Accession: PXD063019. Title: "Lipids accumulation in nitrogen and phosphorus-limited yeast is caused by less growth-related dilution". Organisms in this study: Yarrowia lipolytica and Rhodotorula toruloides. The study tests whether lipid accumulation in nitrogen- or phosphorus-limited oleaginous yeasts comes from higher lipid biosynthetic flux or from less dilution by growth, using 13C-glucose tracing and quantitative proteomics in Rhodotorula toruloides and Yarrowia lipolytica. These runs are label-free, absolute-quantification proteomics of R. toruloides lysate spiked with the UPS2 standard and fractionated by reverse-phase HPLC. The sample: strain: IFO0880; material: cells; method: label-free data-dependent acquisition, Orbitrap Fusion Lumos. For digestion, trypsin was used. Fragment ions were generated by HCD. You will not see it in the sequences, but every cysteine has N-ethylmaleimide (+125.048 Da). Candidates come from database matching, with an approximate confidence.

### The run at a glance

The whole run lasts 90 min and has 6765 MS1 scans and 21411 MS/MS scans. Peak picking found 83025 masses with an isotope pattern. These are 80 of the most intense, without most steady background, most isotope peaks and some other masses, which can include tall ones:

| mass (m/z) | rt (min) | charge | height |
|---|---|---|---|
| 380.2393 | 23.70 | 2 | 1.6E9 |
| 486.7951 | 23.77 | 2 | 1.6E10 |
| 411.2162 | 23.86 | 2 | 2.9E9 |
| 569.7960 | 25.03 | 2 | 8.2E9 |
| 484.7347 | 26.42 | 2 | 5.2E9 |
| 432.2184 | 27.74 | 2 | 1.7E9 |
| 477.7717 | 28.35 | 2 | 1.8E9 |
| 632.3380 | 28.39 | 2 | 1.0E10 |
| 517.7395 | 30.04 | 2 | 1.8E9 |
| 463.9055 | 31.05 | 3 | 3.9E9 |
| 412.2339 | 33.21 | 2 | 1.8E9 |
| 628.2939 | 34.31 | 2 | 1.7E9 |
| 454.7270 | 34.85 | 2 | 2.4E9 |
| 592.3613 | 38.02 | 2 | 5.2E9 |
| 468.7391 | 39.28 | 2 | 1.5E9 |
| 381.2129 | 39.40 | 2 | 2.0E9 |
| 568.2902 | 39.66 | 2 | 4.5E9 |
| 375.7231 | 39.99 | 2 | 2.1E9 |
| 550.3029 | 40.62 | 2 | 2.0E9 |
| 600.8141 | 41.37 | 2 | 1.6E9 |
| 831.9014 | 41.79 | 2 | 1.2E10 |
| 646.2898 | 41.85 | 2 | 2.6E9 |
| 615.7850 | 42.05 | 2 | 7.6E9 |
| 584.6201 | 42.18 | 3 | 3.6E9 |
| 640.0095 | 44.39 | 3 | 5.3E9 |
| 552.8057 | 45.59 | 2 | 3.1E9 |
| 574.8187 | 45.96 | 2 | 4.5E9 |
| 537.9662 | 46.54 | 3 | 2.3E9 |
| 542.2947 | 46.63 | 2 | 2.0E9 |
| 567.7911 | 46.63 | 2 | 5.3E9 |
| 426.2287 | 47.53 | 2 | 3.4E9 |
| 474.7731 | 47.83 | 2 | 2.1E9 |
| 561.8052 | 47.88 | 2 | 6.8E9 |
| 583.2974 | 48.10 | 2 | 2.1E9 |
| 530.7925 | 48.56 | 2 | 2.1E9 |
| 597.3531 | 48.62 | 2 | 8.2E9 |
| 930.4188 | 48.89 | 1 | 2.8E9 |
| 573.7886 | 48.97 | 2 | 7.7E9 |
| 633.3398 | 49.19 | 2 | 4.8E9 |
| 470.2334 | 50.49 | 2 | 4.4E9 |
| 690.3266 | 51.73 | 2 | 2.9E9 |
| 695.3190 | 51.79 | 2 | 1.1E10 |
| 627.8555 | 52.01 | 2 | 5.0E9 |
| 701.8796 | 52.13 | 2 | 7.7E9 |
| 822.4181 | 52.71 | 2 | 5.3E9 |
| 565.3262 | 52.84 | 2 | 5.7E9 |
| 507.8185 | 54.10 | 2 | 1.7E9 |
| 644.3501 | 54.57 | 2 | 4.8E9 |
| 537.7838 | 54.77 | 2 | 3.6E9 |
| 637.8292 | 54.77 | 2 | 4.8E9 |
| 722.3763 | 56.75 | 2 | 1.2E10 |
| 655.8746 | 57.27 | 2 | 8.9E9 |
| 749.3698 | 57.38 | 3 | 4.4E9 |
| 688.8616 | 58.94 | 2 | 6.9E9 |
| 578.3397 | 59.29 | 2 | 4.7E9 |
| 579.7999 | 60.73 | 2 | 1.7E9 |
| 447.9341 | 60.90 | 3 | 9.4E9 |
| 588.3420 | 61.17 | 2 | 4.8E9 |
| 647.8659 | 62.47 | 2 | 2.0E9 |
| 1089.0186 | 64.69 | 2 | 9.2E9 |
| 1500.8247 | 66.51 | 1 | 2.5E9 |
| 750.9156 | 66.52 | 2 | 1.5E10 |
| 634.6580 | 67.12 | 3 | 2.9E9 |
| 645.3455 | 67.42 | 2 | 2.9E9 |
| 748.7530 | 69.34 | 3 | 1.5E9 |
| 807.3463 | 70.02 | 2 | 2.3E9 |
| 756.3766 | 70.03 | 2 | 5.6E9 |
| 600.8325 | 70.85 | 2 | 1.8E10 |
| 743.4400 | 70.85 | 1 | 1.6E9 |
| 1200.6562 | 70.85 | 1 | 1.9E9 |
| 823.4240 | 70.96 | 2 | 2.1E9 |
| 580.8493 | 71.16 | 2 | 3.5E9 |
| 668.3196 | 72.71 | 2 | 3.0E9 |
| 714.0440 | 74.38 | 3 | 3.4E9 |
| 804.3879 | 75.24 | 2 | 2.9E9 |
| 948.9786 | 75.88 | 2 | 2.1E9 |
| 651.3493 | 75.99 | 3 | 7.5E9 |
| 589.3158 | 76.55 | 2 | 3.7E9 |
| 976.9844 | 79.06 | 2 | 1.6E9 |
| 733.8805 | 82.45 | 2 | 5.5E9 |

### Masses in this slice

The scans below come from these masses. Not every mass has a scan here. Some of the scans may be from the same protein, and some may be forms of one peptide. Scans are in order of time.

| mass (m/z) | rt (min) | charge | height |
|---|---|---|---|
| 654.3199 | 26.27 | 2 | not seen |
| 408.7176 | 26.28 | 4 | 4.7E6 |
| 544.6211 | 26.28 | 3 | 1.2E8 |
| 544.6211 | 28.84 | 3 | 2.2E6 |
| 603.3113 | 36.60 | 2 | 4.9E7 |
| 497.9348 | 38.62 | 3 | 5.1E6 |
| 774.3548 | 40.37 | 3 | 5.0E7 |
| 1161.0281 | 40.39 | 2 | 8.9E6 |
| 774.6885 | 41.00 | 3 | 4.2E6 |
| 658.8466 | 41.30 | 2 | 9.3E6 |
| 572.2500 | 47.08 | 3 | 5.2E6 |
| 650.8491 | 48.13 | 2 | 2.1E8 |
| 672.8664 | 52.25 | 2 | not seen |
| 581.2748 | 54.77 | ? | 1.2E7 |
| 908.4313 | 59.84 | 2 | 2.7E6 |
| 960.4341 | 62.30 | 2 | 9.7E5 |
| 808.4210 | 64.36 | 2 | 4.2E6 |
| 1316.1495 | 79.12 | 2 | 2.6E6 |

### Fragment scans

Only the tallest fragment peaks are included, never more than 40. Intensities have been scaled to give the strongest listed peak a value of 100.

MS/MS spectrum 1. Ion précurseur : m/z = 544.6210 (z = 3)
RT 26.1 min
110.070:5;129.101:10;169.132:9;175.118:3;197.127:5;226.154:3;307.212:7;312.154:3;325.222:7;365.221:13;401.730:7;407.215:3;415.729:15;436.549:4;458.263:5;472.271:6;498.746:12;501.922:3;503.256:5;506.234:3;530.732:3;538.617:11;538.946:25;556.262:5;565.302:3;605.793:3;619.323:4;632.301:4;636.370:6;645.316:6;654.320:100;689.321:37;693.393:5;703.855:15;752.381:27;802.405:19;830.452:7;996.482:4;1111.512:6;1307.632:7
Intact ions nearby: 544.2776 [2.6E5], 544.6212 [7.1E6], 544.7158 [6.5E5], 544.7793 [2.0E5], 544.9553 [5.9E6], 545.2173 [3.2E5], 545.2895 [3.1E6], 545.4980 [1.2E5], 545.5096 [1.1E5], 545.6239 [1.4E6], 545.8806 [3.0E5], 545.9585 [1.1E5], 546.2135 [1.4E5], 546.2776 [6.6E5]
Candidate: KPVPVDGHLGEAQER (0.99)
Fragment annotation:
* 175.118 = y1
* 503.256 = y4
* 632.301 = y5
* 689.321 = y6
* 802.405 = y7
* 996.482 = y9
* 498.746 = y9^2+
* 1111.512 = y10
* 556.262 = y10^2+
* 605.793 = y11^2+
* 1307.632 = y12
* 654.320 = y12^2+
* 436.549 = y12^3+
* 703.855 = y13^2+
* 752.381 = y14^2+
* 501.922 = y14^3+
* 226.154 = b2
* 325.222 = b3
* 636.370 = b6
* 693.393 = b7
* 830.452 = b8
* 415.729 = b8^2+
* 472.271 = b9^2+
* 565.302 = b11^2+
* 645.316 = y12-18^2+
* 307.212 = b3-18
* 407.215 = b8-17^2+
* 538.617 = precursor-18^3+
* 538.946 = precursor-17^3+
* 169.132 = int(PV-28)
* 197.127 = int(PV)
* 312.154 = int(PVD)
* 506.234 = int(PVDGH)
* 619.323 = int(PVDGHL)
* 110.070 = Imm-H

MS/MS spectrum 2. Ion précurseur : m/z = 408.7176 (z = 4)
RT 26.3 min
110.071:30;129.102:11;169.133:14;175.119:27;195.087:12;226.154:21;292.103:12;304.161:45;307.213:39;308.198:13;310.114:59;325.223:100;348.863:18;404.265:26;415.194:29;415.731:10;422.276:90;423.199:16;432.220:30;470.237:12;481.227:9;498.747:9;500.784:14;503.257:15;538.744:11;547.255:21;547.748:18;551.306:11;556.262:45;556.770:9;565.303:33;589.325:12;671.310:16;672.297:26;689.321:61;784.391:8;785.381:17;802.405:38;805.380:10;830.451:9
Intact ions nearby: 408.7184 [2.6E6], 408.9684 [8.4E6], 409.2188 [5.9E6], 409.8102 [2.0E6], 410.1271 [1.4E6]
The same neutral mass as scan 1, at another charge and at about the same time. The peaks in common include scan 1's b8^2+, b11^2+, y1, y4, y6, y7, y9^2+ and y10^2+.
Candidate: KPVPVDGHLGEAQER (0.99)
Fragment annotation:
* 175.119 = y1
* 304.161 = y2
* 432.220 = y3
* 503.257 = y4
* 689.321 = y6
* 802.405 = y7
* 470.237 = y8^2+
* 498.747 = y9^2+
* 556.262 = y10^2+
* 226.154 = b2
* 325.223 = b3
* 422.276 = b4
* 830.451 = b8
* 415.731 = b8^2+
* 500.784 = b10^2+
* 565.303 = b11^2+
* 415.194 = y3-17
* 671.310 = y6-18
* 672.297 = y6-17
* 784.391 = y7-18
* 785.381 = y7-17
* 547.255 = y10-18^2+
* 547.748 = y10-17^2+
* 307.213 = b3-18
* 308.198 = b3-17
* 404.265 = b4-18
* 195.087 = int(GH)
* 310.114 = int(DGH)
* 423.199 = int(DGHL)
* 110.071 = Imm-H

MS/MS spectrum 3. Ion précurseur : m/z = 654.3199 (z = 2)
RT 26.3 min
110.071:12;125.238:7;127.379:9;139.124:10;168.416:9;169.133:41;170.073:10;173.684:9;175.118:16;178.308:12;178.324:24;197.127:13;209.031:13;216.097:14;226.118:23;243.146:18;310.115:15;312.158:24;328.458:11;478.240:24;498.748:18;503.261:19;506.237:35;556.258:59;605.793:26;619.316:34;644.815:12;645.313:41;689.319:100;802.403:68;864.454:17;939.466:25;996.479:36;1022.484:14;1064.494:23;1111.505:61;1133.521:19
Against scan 1, the neutral mass is about 324.22 Da lighter. Shared peaks include scan 1's y4, y6, y7, y9, y9^2+, y10, y10^2+ and y11^2+. Shifted by that mass: that scan's b6 to 312.158 (b3 here), b8 to 506.237 (b5 here).
Candidate: PVDGHLGEAQER (0.99)
Fragment annotation:
* 175.118 = y1
* 503.261 = y4
* 689.319 = y6
* 802.403 = y7
* 939.466 = y8
* 996.479 = y9
* 498.748 = y9^2+
* 1111.505 = y10
* 556.258 = y10^2+
* 605.793 = y11^2+
* 197.127 = b2
* 312.158 = b3
* 506.237 = b5
* 619.316 = b6
* 1133.521 = b11
* 169.133 = a2
* 478.240 = a5
* 645.313 = precursor-18^2+
* 310.115 = int(DGH)
* 110.071 = Imm-H

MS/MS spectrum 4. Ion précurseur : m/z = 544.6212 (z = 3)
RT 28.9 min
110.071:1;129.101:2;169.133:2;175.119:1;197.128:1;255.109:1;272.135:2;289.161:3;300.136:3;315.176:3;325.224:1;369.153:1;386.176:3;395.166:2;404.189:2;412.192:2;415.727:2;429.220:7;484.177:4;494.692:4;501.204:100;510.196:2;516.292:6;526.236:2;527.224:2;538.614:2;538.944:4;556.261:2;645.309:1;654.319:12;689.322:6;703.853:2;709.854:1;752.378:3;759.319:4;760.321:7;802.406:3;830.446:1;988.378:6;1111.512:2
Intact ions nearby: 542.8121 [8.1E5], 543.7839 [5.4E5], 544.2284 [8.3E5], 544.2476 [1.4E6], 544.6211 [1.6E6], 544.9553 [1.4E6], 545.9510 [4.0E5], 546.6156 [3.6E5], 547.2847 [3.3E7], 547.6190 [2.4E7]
Same neutral mass as scan 2, at another charge, but 3 min later. Shared peaks include that scan's b3, b8, b8^2+, y1, y6, y7 and y10^2+.
Candidate: KPVPVDGHLGEAQER (0.99)
Fragment annotation:
* 175.119 = y1
* 689.322 = y6
* 802.406 = y7
* 1111.512 = y10
* 556.261 = y10^2+
* 654.319 = y12^2+
* 703.853 = y13^2+
* 752.378 = y14^2+
* 325.224 = b3
* 830.446 = b8
* 415.727 = b8^2+
* 645.309 = y12-18^2+
* 538.614 = precursor-18^3+
* 538.944 = precursor-17^3+
* 110.071 = Imm-H

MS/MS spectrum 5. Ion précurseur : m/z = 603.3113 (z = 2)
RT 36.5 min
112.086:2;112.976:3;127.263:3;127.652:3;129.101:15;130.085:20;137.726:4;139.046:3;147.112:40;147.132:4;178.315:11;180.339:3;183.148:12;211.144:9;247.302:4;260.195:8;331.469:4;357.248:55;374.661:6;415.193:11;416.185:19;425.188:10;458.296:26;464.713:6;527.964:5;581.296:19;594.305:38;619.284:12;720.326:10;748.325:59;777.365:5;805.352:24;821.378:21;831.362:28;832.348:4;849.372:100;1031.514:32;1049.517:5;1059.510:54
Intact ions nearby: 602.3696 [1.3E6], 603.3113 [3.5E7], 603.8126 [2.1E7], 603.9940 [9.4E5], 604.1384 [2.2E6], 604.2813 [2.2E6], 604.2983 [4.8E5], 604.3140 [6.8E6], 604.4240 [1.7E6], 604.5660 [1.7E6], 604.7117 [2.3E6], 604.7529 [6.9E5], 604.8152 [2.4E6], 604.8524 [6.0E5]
Candidate: REEGFETPLK (0.99)
Fragment annotation:
* 147.112 = y1
* 260.195 = y2
* 357.248 = y3
* 458.296 = y4
* 1049.517 = y9
* 415.193 = b3
* 619.284 = b5
* 748.325 = b6
* 374.661 = b6^2+
* 849.372 = b7
* 425.188 = b7^2+
* 1059.510 = b9
* 129.101 = y1-18
* 130.085 = y1-17
* 1031.514 = y9-18
* 831.362 = b7-18
* 832.348 = b7-17
* 416.185 = b7-18^2+
* 464.713 = b8-18^2+
* 720.326 = a6
* 821.378 = a7
* 594.305 = precursor-18^2+
* 183.148 = int(PL-28)
* 211.144 = int(PL)
* 112.086 = Imm-R-17

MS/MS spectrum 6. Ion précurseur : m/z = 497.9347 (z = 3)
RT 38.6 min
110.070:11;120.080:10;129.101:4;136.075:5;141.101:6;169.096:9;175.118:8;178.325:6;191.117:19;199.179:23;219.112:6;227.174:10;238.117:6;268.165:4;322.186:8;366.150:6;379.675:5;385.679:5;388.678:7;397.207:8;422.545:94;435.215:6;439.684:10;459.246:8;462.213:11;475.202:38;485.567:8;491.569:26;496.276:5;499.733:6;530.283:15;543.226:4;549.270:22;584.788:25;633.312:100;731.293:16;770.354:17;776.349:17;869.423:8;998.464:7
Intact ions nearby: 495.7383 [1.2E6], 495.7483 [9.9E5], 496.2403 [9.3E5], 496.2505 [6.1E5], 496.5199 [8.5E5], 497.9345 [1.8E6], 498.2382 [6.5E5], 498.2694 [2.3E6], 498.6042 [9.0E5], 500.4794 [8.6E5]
Candidate: ILPAVEVHGENSAR (0.99)
Fragment annotation:
* 175.118 = y1
* 770.354 = y7
* 385.679 = y7^2+
* 869.423 = y8
* 435.215 = y8^2+
* 998.464 = y9
* 499.733 = y9^2+
* 549.270 = y10^2+
* 584.788 = y11^2+
* 633.312 = y12^2+
* 422.545 = y12^3+
* 227.174 = b2
* 199.179 = a2
* 141.101 = int(PA-28)
* 169.096 = int(PA)
* 268.165 = int(PAV)
* 397.207 = int(PAVE)
* 496.276 = int(PAVEV)
* 110.070 = Imm-H

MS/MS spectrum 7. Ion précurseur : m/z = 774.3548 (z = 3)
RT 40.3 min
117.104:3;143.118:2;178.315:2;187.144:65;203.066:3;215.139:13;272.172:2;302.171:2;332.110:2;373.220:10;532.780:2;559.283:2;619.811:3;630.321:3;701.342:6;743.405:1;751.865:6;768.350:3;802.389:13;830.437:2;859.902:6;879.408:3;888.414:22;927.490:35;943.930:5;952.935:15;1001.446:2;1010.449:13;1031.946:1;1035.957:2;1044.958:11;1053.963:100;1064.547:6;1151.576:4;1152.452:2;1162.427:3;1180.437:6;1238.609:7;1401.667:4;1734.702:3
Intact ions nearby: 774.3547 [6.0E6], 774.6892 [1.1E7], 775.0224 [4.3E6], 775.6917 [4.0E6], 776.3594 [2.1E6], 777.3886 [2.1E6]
Candidate: TISDEGDTTYSSHPSLAADTPR (0.99)
Fragment annotation:
* 272.172 = y2
* 373.220 = y3
* 559.283 = y5
* 630.321 = y6
* 743.405 = y7
* 830.437 = y8
* 927.490 = y9
* 1064.547 = y10
* 532.780 = y10^2+
* 1151.576 = y11
* 1238.609 = y12
* 619.811 = y12^2+
* 1401.667 = y13
* 701.342 = y13^2+
* 751.865 = y14^2+
* 802.389 = y15^2+
* 859.902 = y16^2+
* 888.414 = y17^2+
* 952.935 = y18^2+
* 1010.449 = y19^2+
* 1053.963 = y20^2+
* 215.139 = b2
* 302.171 = b3
* 879.408 = y17-18^2+
* 943.930 = y18-18^2+
* 1001.446 = y19-18^2+
* 1044.958 = y20-18^2+
* 187.144 = a2
* 768.350 = precursor-18^3+
* 203.066 = int(SD)
* 332.110 = int(SDE)

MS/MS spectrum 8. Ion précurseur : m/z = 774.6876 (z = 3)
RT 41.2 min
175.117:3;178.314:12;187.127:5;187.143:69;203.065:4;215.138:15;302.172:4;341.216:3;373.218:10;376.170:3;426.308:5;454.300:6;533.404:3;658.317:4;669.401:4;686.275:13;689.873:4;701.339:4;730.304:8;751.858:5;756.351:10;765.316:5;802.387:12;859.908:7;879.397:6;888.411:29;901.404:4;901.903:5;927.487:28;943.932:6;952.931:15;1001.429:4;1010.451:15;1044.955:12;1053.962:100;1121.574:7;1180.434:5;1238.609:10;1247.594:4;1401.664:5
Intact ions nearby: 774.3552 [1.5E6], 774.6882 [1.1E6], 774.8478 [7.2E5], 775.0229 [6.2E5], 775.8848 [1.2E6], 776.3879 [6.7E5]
Candidate: TISDEGDTTYSSHPSLAADTPR with an M+1 precursor (0.99)
Fragment annotation:
* 175.117 = y1
* 373.218 = y3
* 927.487 = y9
* 1238.609 = y12
* 1401.664 = y13
* 701.339 = y13^2+
* 751.858 = y14^2+
* 802.387 = y15^2+
* 859.908 = y16^2+
* 888.411 = y17^2+
* 952.931 = y18^2+
* 1010.451 = y19^2+
* 1053.962 = y20^2+
* 215.138 = b2
* 302.172 = b3
* 943.932 = y18-18^2+
* 1044.955 = y20-18^2+
* 187.143 = a2
* 203.065 = int(SD)

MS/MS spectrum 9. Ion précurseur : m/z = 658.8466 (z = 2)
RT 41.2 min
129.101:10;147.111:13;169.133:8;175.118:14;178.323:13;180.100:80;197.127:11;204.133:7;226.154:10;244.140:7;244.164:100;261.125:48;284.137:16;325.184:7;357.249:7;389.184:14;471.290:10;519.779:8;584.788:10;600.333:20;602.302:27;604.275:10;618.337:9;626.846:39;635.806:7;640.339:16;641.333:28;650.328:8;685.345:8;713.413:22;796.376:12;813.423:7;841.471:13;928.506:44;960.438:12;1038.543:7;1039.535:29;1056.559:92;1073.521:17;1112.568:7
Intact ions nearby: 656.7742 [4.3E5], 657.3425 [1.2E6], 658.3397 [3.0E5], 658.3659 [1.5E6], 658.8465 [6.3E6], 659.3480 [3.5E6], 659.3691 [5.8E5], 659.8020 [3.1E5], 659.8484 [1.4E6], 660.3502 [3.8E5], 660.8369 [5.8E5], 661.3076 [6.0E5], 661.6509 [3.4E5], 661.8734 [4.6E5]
Candidate: LM(+15.99)QSQLENIPK (0.99)
Fragment annotation:
* 147.111 = y1
* 244.164 = y2
* 357.249 = y3
* 471.290 = y4
* 600.333 = y5
* 713.413 = y6
* 841.471 = y7
* 928.506 = y8
* 1056.559 = y9
* 602.302 = y10^2+
* 261.125 = b2
* 389.184 = b3
* 604.275 = b5
* 960.438 = b8
* 1073.521 = b9
* 129.101 = y1-18
* 226.154 = y2-18
* 1038.543 = y9-18
* 1039.535 = y9-17
* 519.779 = y9-18^2+
* 197.127 = b2-64
* 325.184 = b3-64
* 626.846 = precursor-64^2+
* 650.328 = precursor-17^2+

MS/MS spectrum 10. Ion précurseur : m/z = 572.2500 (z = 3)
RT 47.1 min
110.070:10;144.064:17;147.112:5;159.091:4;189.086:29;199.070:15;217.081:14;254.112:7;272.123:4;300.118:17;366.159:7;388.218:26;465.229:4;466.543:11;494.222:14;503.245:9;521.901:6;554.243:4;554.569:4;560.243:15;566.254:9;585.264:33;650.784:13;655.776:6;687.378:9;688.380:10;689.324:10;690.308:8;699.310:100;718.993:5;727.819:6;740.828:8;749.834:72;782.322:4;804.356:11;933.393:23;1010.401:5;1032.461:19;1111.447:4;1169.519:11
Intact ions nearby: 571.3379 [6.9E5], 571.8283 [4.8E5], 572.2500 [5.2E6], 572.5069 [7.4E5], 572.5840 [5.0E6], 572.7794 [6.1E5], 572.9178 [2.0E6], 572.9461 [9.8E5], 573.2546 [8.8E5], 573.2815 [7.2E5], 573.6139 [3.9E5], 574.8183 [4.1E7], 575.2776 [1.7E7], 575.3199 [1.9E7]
Candidate: DTTPMHVEDWDGPSK (0.99)
Fragment annotation:
* 147.112 = y1
* 388.218 = y4
* 503.245 = y5
* 689.324 = y6
* 804.356 = y7
* 933.393 = y8
* 1032.461 = y9
* 1169.519 = y10
* 585.264 = y10^2+
* 650.784 = y11^2+
* 699.310 = y12^2+
* 466.543 = y12^3+
* 749.834 = y13^2+
* 217.081 = b2
* 690.308 = y12-18^2+
* 740.828 = y13-18^2+
* 199.070 = b2-18
* 300.118 = b3-18
* 189.086 = a2
* 366.159 = int(PMH)
* 465.229 = int(PMHV)
* 110.070 = Imm-H
* 159.091 = Imm-W

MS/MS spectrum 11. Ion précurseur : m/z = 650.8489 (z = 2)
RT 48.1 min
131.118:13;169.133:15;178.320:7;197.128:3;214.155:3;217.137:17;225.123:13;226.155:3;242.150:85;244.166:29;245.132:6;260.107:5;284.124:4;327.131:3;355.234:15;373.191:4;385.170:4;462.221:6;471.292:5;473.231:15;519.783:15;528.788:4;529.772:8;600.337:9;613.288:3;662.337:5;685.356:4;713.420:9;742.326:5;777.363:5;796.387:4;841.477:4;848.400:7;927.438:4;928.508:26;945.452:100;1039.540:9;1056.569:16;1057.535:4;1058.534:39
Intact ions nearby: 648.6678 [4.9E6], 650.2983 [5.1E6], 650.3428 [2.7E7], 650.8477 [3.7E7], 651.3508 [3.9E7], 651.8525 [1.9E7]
Compared with scan 9, the neutral mass is about 16.00 Da lighter. Shared peaks include that scan's y2, y4, y5, y6, y7, y8 and y9. Moved by the same mass: scan 9's b2 to 245.132, b3 to 373.191, b9 to 1057.535.
Candidate: LMQSQLENIPK (0.99)
Fragment annotation:
* 244.166 = y2
* 471.292 = y4
* 600.337 = y5
* 713.420 = y6
* 841.477 = y7
* 928.508 = y8
* 1056.569 = y9
* 528.788 = y9^2+
* 245.132 = b2
* 373.191 = b3
* 1057.535 = b9
* 226.155 = y2-18
* 519.783 = y9-18^2+
* 217.137 = a2
Likely also present: LQLPADTVEEGK, charge 2, m/z 650.34; its peaks: b2 242.150, b3 355.234, y4 462.221, y6 662.337, y7 777.363, y8 848.400, y9 945.452, y10 1058.534

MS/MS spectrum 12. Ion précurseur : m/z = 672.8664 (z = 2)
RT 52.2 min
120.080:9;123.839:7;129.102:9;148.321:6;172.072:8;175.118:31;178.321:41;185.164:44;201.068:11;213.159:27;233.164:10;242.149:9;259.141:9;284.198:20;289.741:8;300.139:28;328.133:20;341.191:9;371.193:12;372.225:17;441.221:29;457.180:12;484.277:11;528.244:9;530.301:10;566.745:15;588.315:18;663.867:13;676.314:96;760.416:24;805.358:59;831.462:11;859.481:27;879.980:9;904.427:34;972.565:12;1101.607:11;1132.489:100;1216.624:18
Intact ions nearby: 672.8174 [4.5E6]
Candidate: KDEIVANTLWR (0.98)
Fragment annotation:
* 175.118 = y1
* 760.416 = y6
* 859.481 = y7
* 972.565 = y8
* 1101.607 = y9
* 1216.624 = y10
* 663.867 = precursor-18^2+

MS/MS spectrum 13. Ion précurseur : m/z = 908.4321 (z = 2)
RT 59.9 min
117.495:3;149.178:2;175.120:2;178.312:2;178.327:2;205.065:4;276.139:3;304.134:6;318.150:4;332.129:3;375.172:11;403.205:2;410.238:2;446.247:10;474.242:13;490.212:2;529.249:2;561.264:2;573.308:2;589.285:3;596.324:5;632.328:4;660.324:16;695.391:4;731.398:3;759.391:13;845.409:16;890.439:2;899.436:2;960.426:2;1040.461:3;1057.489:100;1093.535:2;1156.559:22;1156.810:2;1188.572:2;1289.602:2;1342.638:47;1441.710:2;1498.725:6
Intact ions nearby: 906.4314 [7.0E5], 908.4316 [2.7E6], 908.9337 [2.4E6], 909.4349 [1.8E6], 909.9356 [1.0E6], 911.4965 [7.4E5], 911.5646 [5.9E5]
Candidate: AVM(+15.99)GVWVPDGQGGGQWR (0.99)
Fragment annotation:
* 175.120 = y1
* 845.409 = y8
* 960.426 = y9
* 1057.489 = y10
* 529.249 = y10^2+
* 1342.638 = y12
* 1441.710 = y13
* 1498.725 = y14
* 318.150 = b3
* 375.172 = b4
* 474.242 = b5
* 660.324 = b6
* 759.391 = b7
* 1156.559 = b11
* 1040.461 = y10-17
* 596.324 = b6-64
* 695.391 = b7-64
* 446.247 = a5
* 632.328 = a6
* 731.398 = a7
* 899.436 = precursor-18^2+
* 205.065 = int(M(+15.99)G)
* 304.134 = int(VM(+15.99)G)
* 403.205 = int(VM(+15.99)GV)
* 490.212 = int(M(+15.99)GVW)

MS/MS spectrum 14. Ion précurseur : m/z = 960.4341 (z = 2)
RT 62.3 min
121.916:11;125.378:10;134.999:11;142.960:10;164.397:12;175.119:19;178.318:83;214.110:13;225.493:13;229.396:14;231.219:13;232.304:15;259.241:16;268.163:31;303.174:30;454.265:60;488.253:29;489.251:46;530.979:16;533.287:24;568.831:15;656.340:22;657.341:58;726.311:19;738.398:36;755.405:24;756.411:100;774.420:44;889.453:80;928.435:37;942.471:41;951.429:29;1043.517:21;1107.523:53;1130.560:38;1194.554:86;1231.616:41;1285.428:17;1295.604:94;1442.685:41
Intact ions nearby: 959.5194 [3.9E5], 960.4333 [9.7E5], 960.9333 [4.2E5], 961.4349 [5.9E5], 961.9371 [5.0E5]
Candidate: AYGDAFTSM(+15.99)AGGLEMVQR (0.90)
Fragment annotation:
* 175.119 = y1
* 303.174 = y2
* 533.287 = y4
* 889.453 = y8
* 1107.523 = y10
* 1194.554 = y11
* 1295.604 = y12
* 1442.685 = y13
* 726.311 = b7
* 942.471 = y9-18
* 1130.560 = y11-64
* 928.435 = precursor-64^2+
* 951.429 = precursor-18^2+

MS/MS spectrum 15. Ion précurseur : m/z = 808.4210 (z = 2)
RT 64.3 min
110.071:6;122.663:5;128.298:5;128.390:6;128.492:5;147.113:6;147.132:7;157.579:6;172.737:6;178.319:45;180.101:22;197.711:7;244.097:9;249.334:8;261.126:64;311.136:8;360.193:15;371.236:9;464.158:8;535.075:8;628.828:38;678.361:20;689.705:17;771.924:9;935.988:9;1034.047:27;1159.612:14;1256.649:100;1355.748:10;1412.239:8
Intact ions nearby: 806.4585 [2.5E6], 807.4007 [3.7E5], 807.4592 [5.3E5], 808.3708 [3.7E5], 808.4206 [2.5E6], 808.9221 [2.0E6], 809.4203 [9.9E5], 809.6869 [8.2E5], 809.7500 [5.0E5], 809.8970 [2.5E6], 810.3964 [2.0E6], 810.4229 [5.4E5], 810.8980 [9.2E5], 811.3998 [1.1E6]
Candidate: LM(+15.99)VPGAGDANTLLAEK (0.90)
Fragment annotation:
* 147.113 = y1
* 1256.649 = y13
* 628.828 = y13^2+
* 678.361 = y14^2+
* 261.126 = b2
* 360.193 = b3

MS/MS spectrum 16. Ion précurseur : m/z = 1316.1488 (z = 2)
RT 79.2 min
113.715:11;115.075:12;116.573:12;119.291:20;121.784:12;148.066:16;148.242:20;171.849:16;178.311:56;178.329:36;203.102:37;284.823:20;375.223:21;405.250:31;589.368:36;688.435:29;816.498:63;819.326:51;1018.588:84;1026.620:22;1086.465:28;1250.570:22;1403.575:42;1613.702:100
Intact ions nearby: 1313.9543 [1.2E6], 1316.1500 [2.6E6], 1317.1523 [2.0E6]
Candidate: HSQSTYDPSTPSDPLPPPILAVQPS (0.60)
Fragment annotation:
* 203.102 = y2
* 1018.588 = y10
* 819.326 = b7
* 1403.575 = b13
* 1613.702 = b15
* 405.250 = int(PLPP)
* 589.368 = int(PPPILA)

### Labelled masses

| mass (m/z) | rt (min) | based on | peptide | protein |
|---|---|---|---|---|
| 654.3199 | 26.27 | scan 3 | PVDGHLGEAQER | TLC domain-domain containing protein (A0A2S9ZVY8) |
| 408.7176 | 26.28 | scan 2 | KPVPVDGHLGEAQER | TLC domain-domain containing protein (A0A2S9ZVY8) |
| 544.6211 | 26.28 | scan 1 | KPVPVDGHLGEAQER | TLC domain-domain containing protein (A0A2S9ZVY8) |
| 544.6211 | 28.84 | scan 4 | KPVPVDGHLGEAQER | TLC domain-domain containing protein (A0A2S9ZVY8) |
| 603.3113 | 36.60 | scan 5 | REEGFETPLK | BY PROTMAP: gi|342321557|gb|EGU13490.1| Phophatase 2C family protein [Rhodotorula glutinis ATCC 204091] (A0A0K3CHU4) |
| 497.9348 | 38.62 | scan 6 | ILPAVEVHGENSAR | DASH complex subunit ASK1 (A0A0K3C4M6) |
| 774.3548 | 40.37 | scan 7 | TISDEGDTTYSSHPSLAADTPR | DASH complex subunit ASK1 (A0A0K3C4M6) |
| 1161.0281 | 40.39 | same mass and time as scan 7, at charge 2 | TISDEGDTTYSSHPSLAADTPR | DASH complex subunit ASK1 (A0A0K3C4M6) |
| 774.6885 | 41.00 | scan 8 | TISDEGDTTYSSHPSLAADTPR with an M+1 precursor | DASH complex subunit ASK1 (A0A0K3C4M6) |
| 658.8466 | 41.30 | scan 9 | LM(+15.99)QSQLENIPK | Arylamine N-acetyltransferase 1 (A0A0K3CES0) |
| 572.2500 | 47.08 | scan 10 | DTTPMHVEDWDGPSK | Arylamine N-acetyltransferase 1 (A0A0K3CES0) |
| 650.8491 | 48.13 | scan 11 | LMQSQLENIPK | Arylamine N-acetyltransferase 1 (A0A0K3CES0) |
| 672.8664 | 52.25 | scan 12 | KDEIVANTLWR | RHTO0S01e09186g1_1 (A0A061AMD7) |
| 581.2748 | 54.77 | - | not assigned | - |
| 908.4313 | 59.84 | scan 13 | AVM(+15.99)GVWVPDGQGGGQWR | BY PROTMAP: gi|342321557|gb|EGU13490.1| Phophatase 2C family protein [Rhodotorula glutinis ATCC 204091] (A0A0K3CHU4) |
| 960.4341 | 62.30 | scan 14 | AYGDAFTSM(+15.99)AGGLEMVQR | RHTO0S01e09186g1_1 (A0A061AMD7) |
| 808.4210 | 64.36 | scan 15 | LM(+15.99)VPGAGDANTLLAEK | TLC domain-domain containing protein (A0A2S9ZVY8) |
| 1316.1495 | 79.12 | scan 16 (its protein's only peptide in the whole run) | HSQSTYDPSTPSDPLPPPILAVQPS (uncertain) | COQ6, if the peptide is right (rests on one peptide) |

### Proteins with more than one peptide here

- Scans 1, 2, 3, 4 and 15: 3 peptides of TLC domain-domain containing protein (AAT19DRAFT_11546, A0A2S9ZVY8). These scans cover residues 225-240 and 292-306 of its 311 residues.
- Scans 5 and 13: 2 peptides of BY PROTMAP: gi|342321557|gb|EGU13490.1| Phophatase 2C family protein [Rhodotorula glutinis ATCC 204091] (FGENESH: predicted gene_8.239, A0A0K3CHU4). These scans cover residues 620-636 and 894-903 of its 906 residues.
- Scans 6, 7 and 8: 2 peptides of DASH complex subunit ASK1 (FGENESH: predicted gene_1.450, A0A0K3C4M6). These scans cover residues 66-79 and 127-148 of its 691 residues.
- Scans 9, 10 and 11: 2 peptides of Arylamine N-acetyltransferase 1 (FGENESH: predicted gene_7.465, A0A0K3CES0). These scans cover residues 46-71 of its 346 residues.
- Scans 12 and 14: 2 peptides of RHTO0S01e09186g1_1 (RHTO0S_01e09186g, A0A061AMD7). These scans cover residues 500-510 and 674-691 of its 782 residues.